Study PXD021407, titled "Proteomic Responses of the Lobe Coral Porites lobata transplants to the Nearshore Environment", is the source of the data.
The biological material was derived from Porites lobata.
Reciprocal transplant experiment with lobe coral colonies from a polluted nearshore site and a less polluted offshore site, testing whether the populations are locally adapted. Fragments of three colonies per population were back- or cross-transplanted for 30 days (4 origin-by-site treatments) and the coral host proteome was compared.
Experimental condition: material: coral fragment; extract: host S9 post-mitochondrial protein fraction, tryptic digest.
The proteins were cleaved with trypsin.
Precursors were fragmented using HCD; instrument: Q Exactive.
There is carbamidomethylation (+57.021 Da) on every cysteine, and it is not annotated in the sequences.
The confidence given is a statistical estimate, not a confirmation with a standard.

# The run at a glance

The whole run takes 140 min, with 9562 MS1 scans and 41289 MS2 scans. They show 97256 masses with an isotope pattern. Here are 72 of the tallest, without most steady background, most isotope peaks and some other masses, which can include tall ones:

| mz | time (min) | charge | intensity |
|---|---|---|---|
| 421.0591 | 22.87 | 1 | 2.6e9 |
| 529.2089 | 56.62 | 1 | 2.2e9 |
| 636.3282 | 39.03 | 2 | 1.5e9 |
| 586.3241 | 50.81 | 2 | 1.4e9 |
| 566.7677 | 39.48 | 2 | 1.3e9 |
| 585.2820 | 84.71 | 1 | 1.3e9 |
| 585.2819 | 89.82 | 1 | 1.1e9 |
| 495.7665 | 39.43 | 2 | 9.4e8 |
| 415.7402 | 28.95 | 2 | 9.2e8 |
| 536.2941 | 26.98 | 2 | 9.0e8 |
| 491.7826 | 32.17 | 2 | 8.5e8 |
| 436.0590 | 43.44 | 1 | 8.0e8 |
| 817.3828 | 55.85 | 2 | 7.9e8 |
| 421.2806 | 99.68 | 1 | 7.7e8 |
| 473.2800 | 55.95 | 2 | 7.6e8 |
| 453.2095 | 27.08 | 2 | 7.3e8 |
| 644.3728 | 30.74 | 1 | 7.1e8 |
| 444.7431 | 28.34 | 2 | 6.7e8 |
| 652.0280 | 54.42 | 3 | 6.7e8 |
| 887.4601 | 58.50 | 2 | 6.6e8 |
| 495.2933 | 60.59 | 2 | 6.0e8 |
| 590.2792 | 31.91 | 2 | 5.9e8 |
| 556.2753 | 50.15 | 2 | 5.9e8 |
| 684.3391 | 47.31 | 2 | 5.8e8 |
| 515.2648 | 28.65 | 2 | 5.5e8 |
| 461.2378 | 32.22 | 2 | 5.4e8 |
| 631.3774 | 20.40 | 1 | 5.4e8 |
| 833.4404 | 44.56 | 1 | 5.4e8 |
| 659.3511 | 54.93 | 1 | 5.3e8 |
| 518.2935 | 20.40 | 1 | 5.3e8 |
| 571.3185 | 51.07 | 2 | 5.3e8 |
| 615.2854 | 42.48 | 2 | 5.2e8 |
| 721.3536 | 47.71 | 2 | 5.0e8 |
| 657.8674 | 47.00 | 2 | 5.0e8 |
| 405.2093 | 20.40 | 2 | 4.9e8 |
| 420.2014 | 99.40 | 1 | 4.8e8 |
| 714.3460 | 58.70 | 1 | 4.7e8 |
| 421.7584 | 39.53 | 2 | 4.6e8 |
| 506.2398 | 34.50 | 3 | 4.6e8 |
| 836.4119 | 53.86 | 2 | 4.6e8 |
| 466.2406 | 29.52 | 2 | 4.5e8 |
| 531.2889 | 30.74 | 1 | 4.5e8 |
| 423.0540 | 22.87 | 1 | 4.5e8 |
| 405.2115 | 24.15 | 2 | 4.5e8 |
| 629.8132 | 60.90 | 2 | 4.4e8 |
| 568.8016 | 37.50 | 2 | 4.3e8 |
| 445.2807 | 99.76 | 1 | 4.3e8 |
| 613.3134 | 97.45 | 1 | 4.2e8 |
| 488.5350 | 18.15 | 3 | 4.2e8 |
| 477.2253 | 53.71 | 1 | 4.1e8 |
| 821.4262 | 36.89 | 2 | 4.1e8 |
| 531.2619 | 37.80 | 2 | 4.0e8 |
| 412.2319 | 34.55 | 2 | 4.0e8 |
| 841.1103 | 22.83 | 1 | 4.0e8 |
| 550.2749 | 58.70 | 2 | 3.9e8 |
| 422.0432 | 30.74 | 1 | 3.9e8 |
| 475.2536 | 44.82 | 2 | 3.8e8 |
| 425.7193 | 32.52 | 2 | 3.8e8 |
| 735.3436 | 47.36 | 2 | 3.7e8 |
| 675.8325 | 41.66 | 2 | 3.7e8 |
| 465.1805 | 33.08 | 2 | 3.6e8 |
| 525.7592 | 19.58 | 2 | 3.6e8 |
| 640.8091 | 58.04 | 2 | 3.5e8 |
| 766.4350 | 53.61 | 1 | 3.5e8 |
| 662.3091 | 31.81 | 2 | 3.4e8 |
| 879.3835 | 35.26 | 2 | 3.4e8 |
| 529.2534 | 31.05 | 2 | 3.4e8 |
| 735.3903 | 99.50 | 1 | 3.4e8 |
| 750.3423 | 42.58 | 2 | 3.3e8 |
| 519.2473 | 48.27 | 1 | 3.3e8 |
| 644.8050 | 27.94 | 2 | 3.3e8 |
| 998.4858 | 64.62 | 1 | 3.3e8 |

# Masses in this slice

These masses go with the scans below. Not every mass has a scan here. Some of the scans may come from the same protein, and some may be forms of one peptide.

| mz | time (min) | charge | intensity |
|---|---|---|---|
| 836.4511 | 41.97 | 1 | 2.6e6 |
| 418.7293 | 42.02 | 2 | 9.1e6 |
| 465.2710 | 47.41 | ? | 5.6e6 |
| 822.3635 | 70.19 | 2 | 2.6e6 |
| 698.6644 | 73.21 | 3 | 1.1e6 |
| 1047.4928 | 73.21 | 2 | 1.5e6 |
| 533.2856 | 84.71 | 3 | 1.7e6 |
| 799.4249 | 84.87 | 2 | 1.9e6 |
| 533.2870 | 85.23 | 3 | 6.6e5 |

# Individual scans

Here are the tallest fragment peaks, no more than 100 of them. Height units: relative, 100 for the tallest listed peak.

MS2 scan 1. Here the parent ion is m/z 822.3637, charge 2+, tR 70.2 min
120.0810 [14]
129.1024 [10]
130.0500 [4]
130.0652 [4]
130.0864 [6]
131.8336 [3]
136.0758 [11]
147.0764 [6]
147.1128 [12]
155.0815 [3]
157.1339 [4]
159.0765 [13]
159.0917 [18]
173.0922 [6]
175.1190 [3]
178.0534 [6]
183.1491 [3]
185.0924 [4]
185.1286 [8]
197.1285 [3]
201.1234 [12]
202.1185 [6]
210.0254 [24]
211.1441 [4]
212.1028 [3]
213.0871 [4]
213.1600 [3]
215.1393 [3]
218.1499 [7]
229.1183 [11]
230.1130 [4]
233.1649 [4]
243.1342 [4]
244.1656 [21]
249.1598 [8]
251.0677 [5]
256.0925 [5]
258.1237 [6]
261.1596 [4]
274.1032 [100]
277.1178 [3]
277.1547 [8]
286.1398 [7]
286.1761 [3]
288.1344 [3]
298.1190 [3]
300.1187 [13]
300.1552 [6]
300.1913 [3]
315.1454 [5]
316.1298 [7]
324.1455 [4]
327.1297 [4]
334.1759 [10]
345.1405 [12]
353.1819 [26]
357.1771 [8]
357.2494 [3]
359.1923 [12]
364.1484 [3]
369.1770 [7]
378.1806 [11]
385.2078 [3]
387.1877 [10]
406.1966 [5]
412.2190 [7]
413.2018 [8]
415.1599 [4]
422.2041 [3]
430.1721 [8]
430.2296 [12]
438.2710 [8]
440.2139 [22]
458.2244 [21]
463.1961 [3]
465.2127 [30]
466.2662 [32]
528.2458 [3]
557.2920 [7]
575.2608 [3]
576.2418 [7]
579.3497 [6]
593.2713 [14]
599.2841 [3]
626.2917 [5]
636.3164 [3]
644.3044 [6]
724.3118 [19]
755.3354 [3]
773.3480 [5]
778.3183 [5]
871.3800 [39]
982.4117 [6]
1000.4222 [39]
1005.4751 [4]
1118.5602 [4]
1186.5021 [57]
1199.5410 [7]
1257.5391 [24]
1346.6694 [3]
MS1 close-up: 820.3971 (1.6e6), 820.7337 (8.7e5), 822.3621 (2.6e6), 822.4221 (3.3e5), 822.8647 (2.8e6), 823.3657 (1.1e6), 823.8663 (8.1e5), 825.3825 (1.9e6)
Sequence: unknown

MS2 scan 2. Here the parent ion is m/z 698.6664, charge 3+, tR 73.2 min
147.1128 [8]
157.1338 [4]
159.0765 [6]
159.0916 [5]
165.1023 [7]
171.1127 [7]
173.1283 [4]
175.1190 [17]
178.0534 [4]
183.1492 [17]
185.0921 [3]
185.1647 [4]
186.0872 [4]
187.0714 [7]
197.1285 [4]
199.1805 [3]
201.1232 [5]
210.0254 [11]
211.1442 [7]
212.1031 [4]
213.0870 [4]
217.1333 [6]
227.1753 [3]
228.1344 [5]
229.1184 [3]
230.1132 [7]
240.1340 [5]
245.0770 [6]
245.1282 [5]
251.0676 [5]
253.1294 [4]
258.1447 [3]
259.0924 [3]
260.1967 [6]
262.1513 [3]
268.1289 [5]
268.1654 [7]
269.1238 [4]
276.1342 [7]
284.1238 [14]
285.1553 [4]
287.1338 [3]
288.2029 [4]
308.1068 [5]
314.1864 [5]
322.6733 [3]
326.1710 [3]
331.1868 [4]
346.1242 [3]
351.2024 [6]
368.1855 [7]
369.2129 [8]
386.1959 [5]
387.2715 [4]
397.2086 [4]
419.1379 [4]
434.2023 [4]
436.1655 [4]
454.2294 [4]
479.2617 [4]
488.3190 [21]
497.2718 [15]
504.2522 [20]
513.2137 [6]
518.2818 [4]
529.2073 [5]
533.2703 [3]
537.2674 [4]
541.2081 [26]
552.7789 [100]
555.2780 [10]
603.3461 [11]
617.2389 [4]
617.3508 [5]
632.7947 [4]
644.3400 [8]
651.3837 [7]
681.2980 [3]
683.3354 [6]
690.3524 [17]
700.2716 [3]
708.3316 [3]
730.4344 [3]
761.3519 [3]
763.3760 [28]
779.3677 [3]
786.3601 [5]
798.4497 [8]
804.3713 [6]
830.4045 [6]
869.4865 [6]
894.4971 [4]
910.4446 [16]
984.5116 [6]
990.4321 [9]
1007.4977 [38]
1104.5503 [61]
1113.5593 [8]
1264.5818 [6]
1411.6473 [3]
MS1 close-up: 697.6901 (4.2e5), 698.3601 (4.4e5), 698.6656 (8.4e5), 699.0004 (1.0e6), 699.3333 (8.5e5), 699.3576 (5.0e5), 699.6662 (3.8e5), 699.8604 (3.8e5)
Sequence: ADPLGTQFCPPFCDTVIR
Confidence: 0.99
What each peak is:
* 159.0765 = a2
* 171.1127 = internal LG
* 173.1283 = internal TV-CO
* 175.1190 = y1
* 183.1492 = internal PL-CO
* 185.0921 = internal DP-CO
* 187.0714 = b2
* 201.1232 = internal TV
* 211.1442 = internal PL
* 212.1031 = internal TQ-H2O
* 213.0870 = internal DP
* 217.1333 = internal PF-CO
* 230.1132 = internal TQ
* 245.1282 = internal PF
* 268.1654 = internal PLG
* 269.1238 = internal GTQ-H2O
* 276.1342 = internal QF
* 284.1238 = b3
* 287.1338 = internal GTQ
* 288.2029 = y2
* 308.1068 = internal FC
* 326.1710 = internal DPL
* 369.2129 = a4
* 387.2715 = y3
* 397.2086 = b4
* 434.2023 = internal GTQF
* 436.1655 = internal QFC
* 454.2294 = b5
* 488.3190 = y4
* 497.2718 = internal PLGTQ
* 504.2522 = y8++
* 537.2674 = b6-H2O
* 552.7789 = y9++
* 555.2780 = b6
* 603.3461 = y5
* 617.2389 = internal PPFCD
* 632.7947 = y10++
* 644.3400 = internal PLGTQF
* 683.3354 = b7
* 761.3519 = y12-H2O++
* 763.3760 = y6
* 830.4045 = b8
* 910.4446 = y7
* 990.4321 = b9
* 1007.4977 = y8
* 1104.5503 = y9
* 1264.5818 = y10
* 1411.6473 = y11

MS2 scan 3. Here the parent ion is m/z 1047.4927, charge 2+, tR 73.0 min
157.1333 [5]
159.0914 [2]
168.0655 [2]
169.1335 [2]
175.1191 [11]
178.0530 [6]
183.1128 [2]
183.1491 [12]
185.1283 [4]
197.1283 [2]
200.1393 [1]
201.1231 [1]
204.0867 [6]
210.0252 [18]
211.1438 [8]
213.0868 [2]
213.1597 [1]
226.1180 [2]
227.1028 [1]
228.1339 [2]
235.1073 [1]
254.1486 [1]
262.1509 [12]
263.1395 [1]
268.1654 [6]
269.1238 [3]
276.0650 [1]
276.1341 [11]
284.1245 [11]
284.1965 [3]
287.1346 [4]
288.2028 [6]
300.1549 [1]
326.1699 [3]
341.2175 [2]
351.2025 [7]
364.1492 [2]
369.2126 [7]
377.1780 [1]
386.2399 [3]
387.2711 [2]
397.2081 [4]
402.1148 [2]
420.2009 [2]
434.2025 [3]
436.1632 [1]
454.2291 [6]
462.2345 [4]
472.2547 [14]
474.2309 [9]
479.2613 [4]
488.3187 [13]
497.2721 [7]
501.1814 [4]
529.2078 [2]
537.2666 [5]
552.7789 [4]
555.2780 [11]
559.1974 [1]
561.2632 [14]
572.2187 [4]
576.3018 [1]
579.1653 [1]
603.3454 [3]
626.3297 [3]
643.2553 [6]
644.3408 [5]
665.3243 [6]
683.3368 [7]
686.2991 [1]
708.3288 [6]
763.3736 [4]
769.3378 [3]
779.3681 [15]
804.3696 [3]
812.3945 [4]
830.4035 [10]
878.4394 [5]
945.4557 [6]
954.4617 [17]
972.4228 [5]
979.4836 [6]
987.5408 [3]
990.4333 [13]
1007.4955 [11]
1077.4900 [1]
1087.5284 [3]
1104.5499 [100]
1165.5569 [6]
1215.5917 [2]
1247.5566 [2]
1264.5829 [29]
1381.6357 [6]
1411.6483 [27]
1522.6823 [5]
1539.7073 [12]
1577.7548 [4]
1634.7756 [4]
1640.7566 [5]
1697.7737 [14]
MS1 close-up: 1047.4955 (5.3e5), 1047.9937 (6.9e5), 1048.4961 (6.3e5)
Same neutral mass as scan 2, at another charge and at about the same time. Shared peaks include that scan's y4, y5, y6, y8, y9, y9++, y10 and y11.
Sequence: ADPLGTQFCPPFCDTVIR
Confidence: 0.99
What each peak is:
* 175.1191 = y1
* 183.1128 = internal TV-H2O
* 183.1491 = internal PL-CO
* 201.1231 = internal TV
* 211.1438 = internal PL
* 213.0868 = internal DP
* 213.1597 = internal VI
* 268.1654 = internal PLG
* 269.1238 = internal GTQ-H2O
* 276.0650 = internal CD
* 276.1341 = internal QF
* 284.1245 = b3
* 287.1346 = internal GTQ
* 288.2028 = y2
* 326.1699 = internal DPL
* 369.2126 = a4
* 387.2711 = y3
* 397.2081 = b4
* 434.2025 = internal GTQF
* 436.1632 = internal QFC
* 454.2291 = b5
* 488.3187 = y4
* 497.2721 = internal PLGTQ
* 537.2666 = b6-H2O
* 552.7789 = y9++
* 555.2780 = b6
* 603.3454 = y5
* 644.3408 = internal PLGTQF
* 665.3243 = b7-H2O
* 683.3368 = b7
* 763.3736 = y6
* 812.3945 = b8-H2O
* 830.4035 = b8
* 945.4557 = y16-H2O++
* 954.4617 = y16++
* 972.4228 = b9-H2O
* 990.4333 = b9
* 1007.4955 = y8
* 1087.5284 = y9-NH3
* 1104.5499 = y9
* 1247.5566 = y10-NH3
* 1264.5829 = y10
* 1411.6483 = y11
* 1522.6823 = y12-NH3
* 1539.7073 = y12
* 1640.7566 = y13
* 1697.7737 = y14

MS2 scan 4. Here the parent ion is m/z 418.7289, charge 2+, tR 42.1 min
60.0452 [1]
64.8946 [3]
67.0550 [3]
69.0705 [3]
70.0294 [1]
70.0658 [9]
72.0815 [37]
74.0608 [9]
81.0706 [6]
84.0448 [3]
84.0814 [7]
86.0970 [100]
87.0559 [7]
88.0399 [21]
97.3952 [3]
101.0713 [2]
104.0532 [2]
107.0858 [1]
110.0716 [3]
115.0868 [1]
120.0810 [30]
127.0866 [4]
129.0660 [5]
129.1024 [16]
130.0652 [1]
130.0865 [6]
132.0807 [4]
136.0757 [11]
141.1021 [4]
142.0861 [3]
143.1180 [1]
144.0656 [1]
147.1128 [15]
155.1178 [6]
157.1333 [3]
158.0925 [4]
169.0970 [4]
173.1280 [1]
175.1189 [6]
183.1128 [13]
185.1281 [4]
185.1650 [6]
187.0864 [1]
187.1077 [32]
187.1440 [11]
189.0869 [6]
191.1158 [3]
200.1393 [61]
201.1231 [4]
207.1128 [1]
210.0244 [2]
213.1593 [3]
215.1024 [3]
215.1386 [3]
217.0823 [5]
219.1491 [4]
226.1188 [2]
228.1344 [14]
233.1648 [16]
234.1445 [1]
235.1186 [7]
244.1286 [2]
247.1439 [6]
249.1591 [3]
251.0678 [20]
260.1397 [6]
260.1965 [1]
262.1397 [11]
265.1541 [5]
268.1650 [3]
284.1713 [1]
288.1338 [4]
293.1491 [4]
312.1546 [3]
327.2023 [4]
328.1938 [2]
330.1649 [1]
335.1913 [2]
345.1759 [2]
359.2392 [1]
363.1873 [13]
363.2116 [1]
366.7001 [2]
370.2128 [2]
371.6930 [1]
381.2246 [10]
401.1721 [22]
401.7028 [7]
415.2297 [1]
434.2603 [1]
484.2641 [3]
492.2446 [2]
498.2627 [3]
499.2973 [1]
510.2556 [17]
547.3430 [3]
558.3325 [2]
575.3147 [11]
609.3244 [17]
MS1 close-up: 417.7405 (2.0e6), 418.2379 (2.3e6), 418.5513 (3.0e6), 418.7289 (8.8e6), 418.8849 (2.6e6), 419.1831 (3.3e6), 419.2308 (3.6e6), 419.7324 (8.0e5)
Sequence: NLVFTDK
Confidence: 0.99
What each peak is:
* 72.0815 = Imm-V
* 74.0608 = Imm-T
* 84.0814 = Imm-K-NH3
* 86.0970 = Imm-L/I
* 87.0559 = a1
* 88.0399 = Imm-D
* 120.0810 = Imm-F
* 129.1024 = y1-H2O
* 130.0865 = y1-NH3
* 147.1128 = y1
* 185.1650 = internal LV-CO
* 189.0869 = internal TD-CO
* 200.1393 = a2
* 213.1593 = internal LV
* 217.0823 = internal TD
* 219.1491 = internal VF-CO
* 228.1344 = b2
* 244.1286 = y2-H2O
* 247.1439 = internal VF
* 262.1397 = y2
* 327.2023 = b3
* 345.1759 = y3-H2O
* 363.1873 = y3
* 492.2446 = y4-H2O
* 510.2556 = y4
* 575.3147 = b5
* 609.3244 = y5

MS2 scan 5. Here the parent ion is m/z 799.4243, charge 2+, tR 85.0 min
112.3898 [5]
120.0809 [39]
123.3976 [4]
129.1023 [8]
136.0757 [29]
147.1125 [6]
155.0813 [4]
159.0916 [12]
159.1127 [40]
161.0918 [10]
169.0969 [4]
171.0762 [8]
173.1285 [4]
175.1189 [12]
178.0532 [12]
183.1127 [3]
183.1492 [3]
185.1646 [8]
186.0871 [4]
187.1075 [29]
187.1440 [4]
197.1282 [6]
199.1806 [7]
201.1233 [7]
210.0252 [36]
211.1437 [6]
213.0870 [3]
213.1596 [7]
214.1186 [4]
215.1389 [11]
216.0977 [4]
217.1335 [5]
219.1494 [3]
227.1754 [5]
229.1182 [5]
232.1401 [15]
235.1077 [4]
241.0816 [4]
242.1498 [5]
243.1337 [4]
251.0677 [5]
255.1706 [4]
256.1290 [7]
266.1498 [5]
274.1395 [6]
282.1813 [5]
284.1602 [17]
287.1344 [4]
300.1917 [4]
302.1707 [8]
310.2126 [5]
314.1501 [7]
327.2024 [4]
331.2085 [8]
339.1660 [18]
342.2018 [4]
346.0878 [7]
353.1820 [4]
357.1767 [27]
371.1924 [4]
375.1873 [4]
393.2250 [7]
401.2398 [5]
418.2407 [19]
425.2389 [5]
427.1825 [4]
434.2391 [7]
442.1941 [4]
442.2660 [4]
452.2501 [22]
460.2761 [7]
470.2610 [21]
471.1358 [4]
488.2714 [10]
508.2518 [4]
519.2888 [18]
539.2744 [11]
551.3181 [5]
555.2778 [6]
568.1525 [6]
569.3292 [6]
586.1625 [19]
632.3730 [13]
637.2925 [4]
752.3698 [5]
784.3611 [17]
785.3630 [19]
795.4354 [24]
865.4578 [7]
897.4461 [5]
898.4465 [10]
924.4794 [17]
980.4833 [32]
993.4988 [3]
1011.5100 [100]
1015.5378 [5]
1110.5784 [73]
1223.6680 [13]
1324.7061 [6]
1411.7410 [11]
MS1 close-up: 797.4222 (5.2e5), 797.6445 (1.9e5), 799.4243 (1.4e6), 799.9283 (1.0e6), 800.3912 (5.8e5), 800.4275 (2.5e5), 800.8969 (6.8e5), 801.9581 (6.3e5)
Sequence: SVSTLVSEYLTSVGR
Confidence: 0.99
What each peak is:
* 136.0757 = Imm-Y
* 159.1127 = a2
* 169.0969 = b2-H2O
* 175.1189 = y1
* 185.1646 = internal LV-CO
* 187.1075 = b2
* 187.1440 = internal TL-CO
* 197.1282 = internal TL-H2O
* 213.1596 = internal LV
* 215.1389 = internal TL
* 232.1401 = y2
* 256.1290 = b3-H2O
* 274.1395 = b3
* 282.1813 = internal LVS-H2O
* 284.1602 = internal STL-H2O
* 300.1917 = internal LVS
* 302.1707 = internal STL
* 331.2085 = y3
* 357.1767 = b4-H2O
* 375.1873 = b4
* 401.2398 = internal VSTL
* 418.2407 = y4
* 460.2761 = a5
* 470.2610 = b5-H2O
* 488.2714 = b5
* 519.2888 = y5
* 569.3292 = b6-H2O
* 632.3730 = y6
* 795.4354 = y7
* 924.4794 = y8
* 993.4988 = y9-H2O
* 1011.5100 = y9
* 1110.5784 = y10
* 1223.6680 = y11
* 1324.7061 = y12
* 1411.7410 = y13

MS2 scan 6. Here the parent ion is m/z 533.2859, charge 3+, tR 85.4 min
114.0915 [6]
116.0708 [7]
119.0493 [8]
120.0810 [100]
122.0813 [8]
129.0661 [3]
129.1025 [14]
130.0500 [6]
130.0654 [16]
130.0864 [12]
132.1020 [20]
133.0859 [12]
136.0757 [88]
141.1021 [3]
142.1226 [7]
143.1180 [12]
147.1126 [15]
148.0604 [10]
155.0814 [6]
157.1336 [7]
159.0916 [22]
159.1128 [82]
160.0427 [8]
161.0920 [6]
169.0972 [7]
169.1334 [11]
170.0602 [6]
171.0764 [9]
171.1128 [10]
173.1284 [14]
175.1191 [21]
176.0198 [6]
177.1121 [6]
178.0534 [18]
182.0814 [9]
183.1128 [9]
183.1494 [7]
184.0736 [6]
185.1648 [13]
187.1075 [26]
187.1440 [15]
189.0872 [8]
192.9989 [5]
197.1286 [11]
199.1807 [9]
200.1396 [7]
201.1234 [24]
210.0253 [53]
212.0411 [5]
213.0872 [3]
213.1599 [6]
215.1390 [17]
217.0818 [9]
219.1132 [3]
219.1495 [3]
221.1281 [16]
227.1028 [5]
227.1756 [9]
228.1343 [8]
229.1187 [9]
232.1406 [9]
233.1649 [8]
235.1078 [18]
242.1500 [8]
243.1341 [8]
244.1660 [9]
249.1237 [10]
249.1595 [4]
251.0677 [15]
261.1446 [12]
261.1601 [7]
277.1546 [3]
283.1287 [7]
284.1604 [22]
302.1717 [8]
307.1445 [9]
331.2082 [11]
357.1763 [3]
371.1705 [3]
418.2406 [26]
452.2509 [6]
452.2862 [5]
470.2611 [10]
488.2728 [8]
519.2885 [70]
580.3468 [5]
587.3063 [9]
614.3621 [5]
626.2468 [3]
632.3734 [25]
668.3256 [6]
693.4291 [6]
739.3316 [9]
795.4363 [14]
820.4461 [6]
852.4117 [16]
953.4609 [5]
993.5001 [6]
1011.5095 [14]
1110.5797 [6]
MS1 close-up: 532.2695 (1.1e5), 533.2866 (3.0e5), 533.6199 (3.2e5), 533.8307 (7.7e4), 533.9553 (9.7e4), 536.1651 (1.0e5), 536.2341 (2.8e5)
The same neutral mass as scan 5, at another charge and at about the same time. Shared peaks include that scan's y2, y3, y4, y5, y6, y7, y9 and y10.
Sequence: SVSTLVSEYLTSVGR
Confidence: 0.99
What each peak is:
* 136.0757 = Imm-Y
* 159.1128 = a2
* 169.0972 = b2-H2O
* 175.1191 = y1
* 187.1075 = b2
* 232.1406 = y2
* 284.1604 = internal STL-H2O
* 302.1717 = internal STL
* 331.2082 = y3
* 357.1763 = b4-H2O
* 418.2406 = y4
* 470.2611 = b5-H2O
* 488.2728 = b5
* 519.2885 = y5
* 614.3621 = y6-H2O
* 632.3734 = y6
* 795.4363 = y7
* 993.5001 = y9-H2O
* 1011.5095 = y9
* 1110.5797 = y10

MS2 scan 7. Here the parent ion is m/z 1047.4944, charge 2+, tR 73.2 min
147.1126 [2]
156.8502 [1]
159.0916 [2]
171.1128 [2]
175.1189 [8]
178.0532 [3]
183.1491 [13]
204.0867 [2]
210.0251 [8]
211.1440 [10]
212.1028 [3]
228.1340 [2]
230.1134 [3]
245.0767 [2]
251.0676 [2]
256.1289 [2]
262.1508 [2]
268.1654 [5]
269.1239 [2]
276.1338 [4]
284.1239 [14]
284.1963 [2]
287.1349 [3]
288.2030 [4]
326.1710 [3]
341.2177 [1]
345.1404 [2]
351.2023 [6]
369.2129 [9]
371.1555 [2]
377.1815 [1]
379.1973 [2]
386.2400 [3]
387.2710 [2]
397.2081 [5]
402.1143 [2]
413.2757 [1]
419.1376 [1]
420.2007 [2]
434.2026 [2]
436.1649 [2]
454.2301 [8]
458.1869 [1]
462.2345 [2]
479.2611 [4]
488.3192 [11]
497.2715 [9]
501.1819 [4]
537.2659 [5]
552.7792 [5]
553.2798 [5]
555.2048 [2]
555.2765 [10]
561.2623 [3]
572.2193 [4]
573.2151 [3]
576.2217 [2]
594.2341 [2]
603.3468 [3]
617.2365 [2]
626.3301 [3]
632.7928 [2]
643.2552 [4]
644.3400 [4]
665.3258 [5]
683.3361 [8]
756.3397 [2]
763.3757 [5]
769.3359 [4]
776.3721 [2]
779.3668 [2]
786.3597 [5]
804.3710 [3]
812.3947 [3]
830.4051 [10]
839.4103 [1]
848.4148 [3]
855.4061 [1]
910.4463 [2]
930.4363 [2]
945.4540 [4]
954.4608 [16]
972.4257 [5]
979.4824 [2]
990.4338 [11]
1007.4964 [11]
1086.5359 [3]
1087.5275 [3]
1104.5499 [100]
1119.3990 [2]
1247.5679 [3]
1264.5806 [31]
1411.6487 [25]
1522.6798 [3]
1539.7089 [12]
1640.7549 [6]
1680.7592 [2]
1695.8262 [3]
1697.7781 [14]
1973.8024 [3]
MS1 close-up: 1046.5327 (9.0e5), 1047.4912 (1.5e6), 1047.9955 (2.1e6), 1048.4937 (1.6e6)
The same neutral mass as scan 2, at another charge and at about the same time. Shared peaks include scan 2's y6, y7, y8, y9, y9++, y10, y10++ and y11.
Sequence: ADPLGTQFCPPFCDTVIR
Confidence: 0.99
What each peak is:
* 171.1128 = internal LG
* 175.1189 = y1
* 183.1491 = internal PL-CO
* 211.1440 = internal PL
* 212.1028 = internal TQ-H2O
* 230.1134 = internal TQ
* 256.1289 = a3
* 268.1654 = internal PLG
* 269.1239 = internal GTQ-H2O
* 276.1338 = internal QF
* 284.1239 = b3
* 287.1349 = internal GTQ
* 288.2030 = y2
* 326.1710 = internal DPL
* 369.2129 = a4
* 377.1815 = internal TQF
* 379.1973 = b4-H2O
* 387.2710 = y3
* 397.2081 = b4
* 434.2026 = internal GTQF
* 436.1649 = internal QFC
* 454.2301 = b5
* 488.3192 = y4
* 497.2715 = internal PLGTQ
* 537.2659 = b6-H2O
* 552.7792 = y9++
* 553.2798 = y9++ M+1
* 555.2765 = b6
* 603.3468 = y5
* 617.2365 = internal PPFCD
* 632.7928 = y10++
* 644.3400 = internal PLGTQF
* 665.3258 = b7-H2O
* 683.3361 = b7
* 763.3757 = y6
* 812.3947 = b8-H2O
* 830.4051 = b8
* 910.4463 = y7
* 945.4540 = y16-H2O++
* 954.4608 = y16++
* 972.4257 = b9-H2O
* 990.4338 = b9
* 1007.4964 = y8
* 1086.5359 = y9-H2O
* 1087.5275 = y9-NH3
* 1104.5499 = y9
* 1264.5806 = y10
* 1411.6487 = y11
* 1522.6798 = y12-NH3
* 1539.7089 = y12
* 1640.7549 = y13
* 1680.7592 = y14-NH3
* 1697.7781 = y14

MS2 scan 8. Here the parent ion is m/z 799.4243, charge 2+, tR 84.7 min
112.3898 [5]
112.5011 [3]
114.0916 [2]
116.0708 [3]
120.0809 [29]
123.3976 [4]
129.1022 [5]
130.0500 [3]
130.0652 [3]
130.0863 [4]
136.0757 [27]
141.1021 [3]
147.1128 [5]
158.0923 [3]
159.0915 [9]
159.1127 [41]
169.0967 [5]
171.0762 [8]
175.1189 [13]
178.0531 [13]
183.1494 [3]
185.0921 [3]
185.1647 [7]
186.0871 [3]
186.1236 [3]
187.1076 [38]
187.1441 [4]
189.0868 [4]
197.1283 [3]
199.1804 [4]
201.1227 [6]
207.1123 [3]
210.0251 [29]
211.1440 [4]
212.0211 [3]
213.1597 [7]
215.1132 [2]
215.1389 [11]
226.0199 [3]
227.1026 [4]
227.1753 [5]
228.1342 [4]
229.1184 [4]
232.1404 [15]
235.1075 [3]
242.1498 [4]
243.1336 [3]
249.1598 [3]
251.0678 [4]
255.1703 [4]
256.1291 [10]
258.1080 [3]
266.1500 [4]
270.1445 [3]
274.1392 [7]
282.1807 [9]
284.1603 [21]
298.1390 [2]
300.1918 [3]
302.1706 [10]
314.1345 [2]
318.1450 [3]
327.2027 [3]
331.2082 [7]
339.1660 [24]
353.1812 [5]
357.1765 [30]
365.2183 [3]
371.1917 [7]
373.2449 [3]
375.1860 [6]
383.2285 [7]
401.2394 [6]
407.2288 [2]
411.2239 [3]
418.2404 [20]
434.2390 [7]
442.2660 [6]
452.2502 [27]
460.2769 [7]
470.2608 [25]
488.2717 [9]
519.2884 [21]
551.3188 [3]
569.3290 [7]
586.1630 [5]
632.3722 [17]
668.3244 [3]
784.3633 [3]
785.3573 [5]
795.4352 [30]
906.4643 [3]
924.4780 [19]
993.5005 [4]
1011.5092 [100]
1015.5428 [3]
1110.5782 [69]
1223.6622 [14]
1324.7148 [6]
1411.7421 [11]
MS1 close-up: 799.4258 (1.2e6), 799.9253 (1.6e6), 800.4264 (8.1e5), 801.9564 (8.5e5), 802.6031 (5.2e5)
The same precursor as scan 5 and at about the same time. Shared peaks include that scan's y6, y7, y8, y9, y10, y11, y12 and y13.
Sequence: SVSTLVSEYLTSVGR
Confidence: 0.99
What each peak is:
* 136.0757 = Imm-Y
* 158.0923 = y1-NH3
* 159.1127 = a2
* 169.0967 = b2-H2O
* 171.0762 = internal ST-H2O
* 175.1189 = y1
* 185.1647 = internal LV-CO
* 187.1076 = b2
* 187.1441 = internal TL-CO
* 189.0868 = internal ST
* 197.1283 = internal TL-H2O
* 213.1597 = internal LV
* 215.1132 = y2-NH3
* 215.1389 = internal TL
* 232.1404 = y2
* 256.1291 = b3-H2O
* 274.1392 = b3
* 282.1807 = internal LVS-H2O
* 284.1603 = internal STL-H2O
* 300.1918 = internal LVS
* 302.1706 = internal STL
* 331.2082 = y3
* 357.1765 = b4-H2O
* 375.1860 = b4
* 401.2394 = internal VSTL
* 418.2404 = y4
* 460.2769 = a5
* 470.2608 = b5-H2O
* 488.2717 = b5
* 519.2884 = y5
* 569.3290 = b6-H2O
* 632.3722 = y6
* 795.4352 = y7
* 906.4643 = y8-H2O
* 924.4780 = y8
* 993.5005 = y9-H2O
* 1011.5092 = y9
* 1110.5782 = y10
* 1223.6622 = y11
* 1324.7148 = y12
* 1411.7421 = y13

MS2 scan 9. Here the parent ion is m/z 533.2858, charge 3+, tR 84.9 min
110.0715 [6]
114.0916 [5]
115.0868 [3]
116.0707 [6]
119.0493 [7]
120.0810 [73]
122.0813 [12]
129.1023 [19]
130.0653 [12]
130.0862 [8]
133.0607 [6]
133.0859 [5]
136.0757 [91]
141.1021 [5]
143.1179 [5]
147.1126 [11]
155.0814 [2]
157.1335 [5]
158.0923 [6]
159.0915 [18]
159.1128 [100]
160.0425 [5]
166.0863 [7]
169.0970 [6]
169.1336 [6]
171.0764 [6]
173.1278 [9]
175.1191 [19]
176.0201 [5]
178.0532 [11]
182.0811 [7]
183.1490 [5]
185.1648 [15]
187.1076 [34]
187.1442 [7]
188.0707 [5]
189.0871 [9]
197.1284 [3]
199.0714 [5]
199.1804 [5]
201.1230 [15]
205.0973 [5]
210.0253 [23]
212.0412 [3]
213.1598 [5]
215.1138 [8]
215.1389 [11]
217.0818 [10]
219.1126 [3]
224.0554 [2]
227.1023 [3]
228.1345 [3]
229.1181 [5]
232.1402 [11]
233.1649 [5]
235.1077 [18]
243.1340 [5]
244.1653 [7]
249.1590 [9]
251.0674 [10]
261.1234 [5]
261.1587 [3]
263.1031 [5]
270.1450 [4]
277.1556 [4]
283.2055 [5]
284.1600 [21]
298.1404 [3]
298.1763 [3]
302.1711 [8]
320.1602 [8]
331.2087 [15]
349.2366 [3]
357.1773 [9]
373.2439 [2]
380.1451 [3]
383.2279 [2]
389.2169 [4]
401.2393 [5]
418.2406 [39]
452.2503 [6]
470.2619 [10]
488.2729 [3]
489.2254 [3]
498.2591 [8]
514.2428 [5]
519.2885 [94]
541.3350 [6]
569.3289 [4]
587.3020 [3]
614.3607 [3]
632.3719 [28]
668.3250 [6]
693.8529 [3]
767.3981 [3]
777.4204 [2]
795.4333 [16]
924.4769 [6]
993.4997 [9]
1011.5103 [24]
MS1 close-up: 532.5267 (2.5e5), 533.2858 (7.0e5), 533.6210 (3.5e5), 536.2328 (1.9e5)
The same precursor as scan 6 and at about the same time. The peaks in common include that scan's y1, y2, y3, y4, y5, y6, y7 and y9.
Sequence: SVSTLVSEYLTSVGR
Confidence: 0.99
What each peak is:
* 136.0757 = Imm-Y
* 158.0923 = y1-NH3
* 159.1128 = a2
* 169.0970 = b2-H2O
* 171.0764 = internal ST-H2O
* 175.1191 = y1
* 185.1648 = internal LV-CO
* 187.1076 = b2
* 187.1442 = internal TL-CO
* 189.0871 = internal ST
* 197.1284 = internal TL-H2O
* 199.0714 = internal SE-H2O
* 213.1598 = internal LV
* 215.1138 = y2-NH3
* 215.1389 = internal TL
* 217.0818 = internal SE
* 232.1402 = y2
* 249.1590 = internal YL-CO
* 277.1556 = internal YL
* 284.1600 = internal STL-H2O
* 302.1711 = internal STL
* 331.2087 = y3
* 357.1773 = b4-H2O
* 380.1451 = internal SEY
* 389.2169 = y7-H2O++
* 401.2393 = internal VSTL
* 418.2406 = y4
* 470.2619 = b5-H2O
* 488.2729 = b5
* 519.2885 = y5
* 569.3289 = b6-H2O
* 614.3607 = y6-H2O
* 632.3719 = y6
* 777.4204 = y7-H2O
* 795.4333 = y7
* 924.4769 = y8
* 993.4997 = y9-H2O
* 1011.5103 = y9

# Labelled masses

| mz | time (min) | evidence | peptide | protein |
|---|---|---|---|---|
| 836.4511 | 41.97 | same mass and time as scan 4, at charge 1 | NLVFTDK | alpha-L-fucosidase (A0ABN8NJZ6) |
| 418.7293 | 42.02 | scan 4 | NLVFTDK | alpha-L-fucosidase (A0ABN8NJZ6) |
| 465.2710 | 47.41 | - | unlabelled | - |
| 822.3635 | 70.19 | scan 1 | unlabelled | - |
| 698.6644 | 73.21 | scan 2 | ADPLGTQFCPPFCDTVIR | alpha-L-fucosidase (A0ABN8NJZ6) |
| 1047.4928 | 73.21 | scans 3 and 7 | ADPLGTQFCPPFCDTVIR | alpha-L-fucosidase (A0ABN8NJZ6) |
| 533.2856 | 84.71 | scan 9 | SVSTLVSEYLTSVGR | alpha-L-fucosidase (A0ABN8NJZ6) |
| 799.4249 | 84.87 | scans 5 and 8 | SVSTLVSEYLTSVGR | alpha-L-fucosidase (A0ABN8NJZ6) |
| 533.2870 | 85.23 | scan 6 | SVSTLVSEYLTSVGR | alpha-L-fucosidase (A0ABN8NJZ6) |

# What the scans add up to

- Scans 2, 3, 4, 5, 6, 7, 8 and 9: 3 peptides of alpha-L-fucosidase (PLOB_00014814, A0ABN8NJZ6). These scans cover residues 292-309, 325-339 and 376-382 of its 496 residues.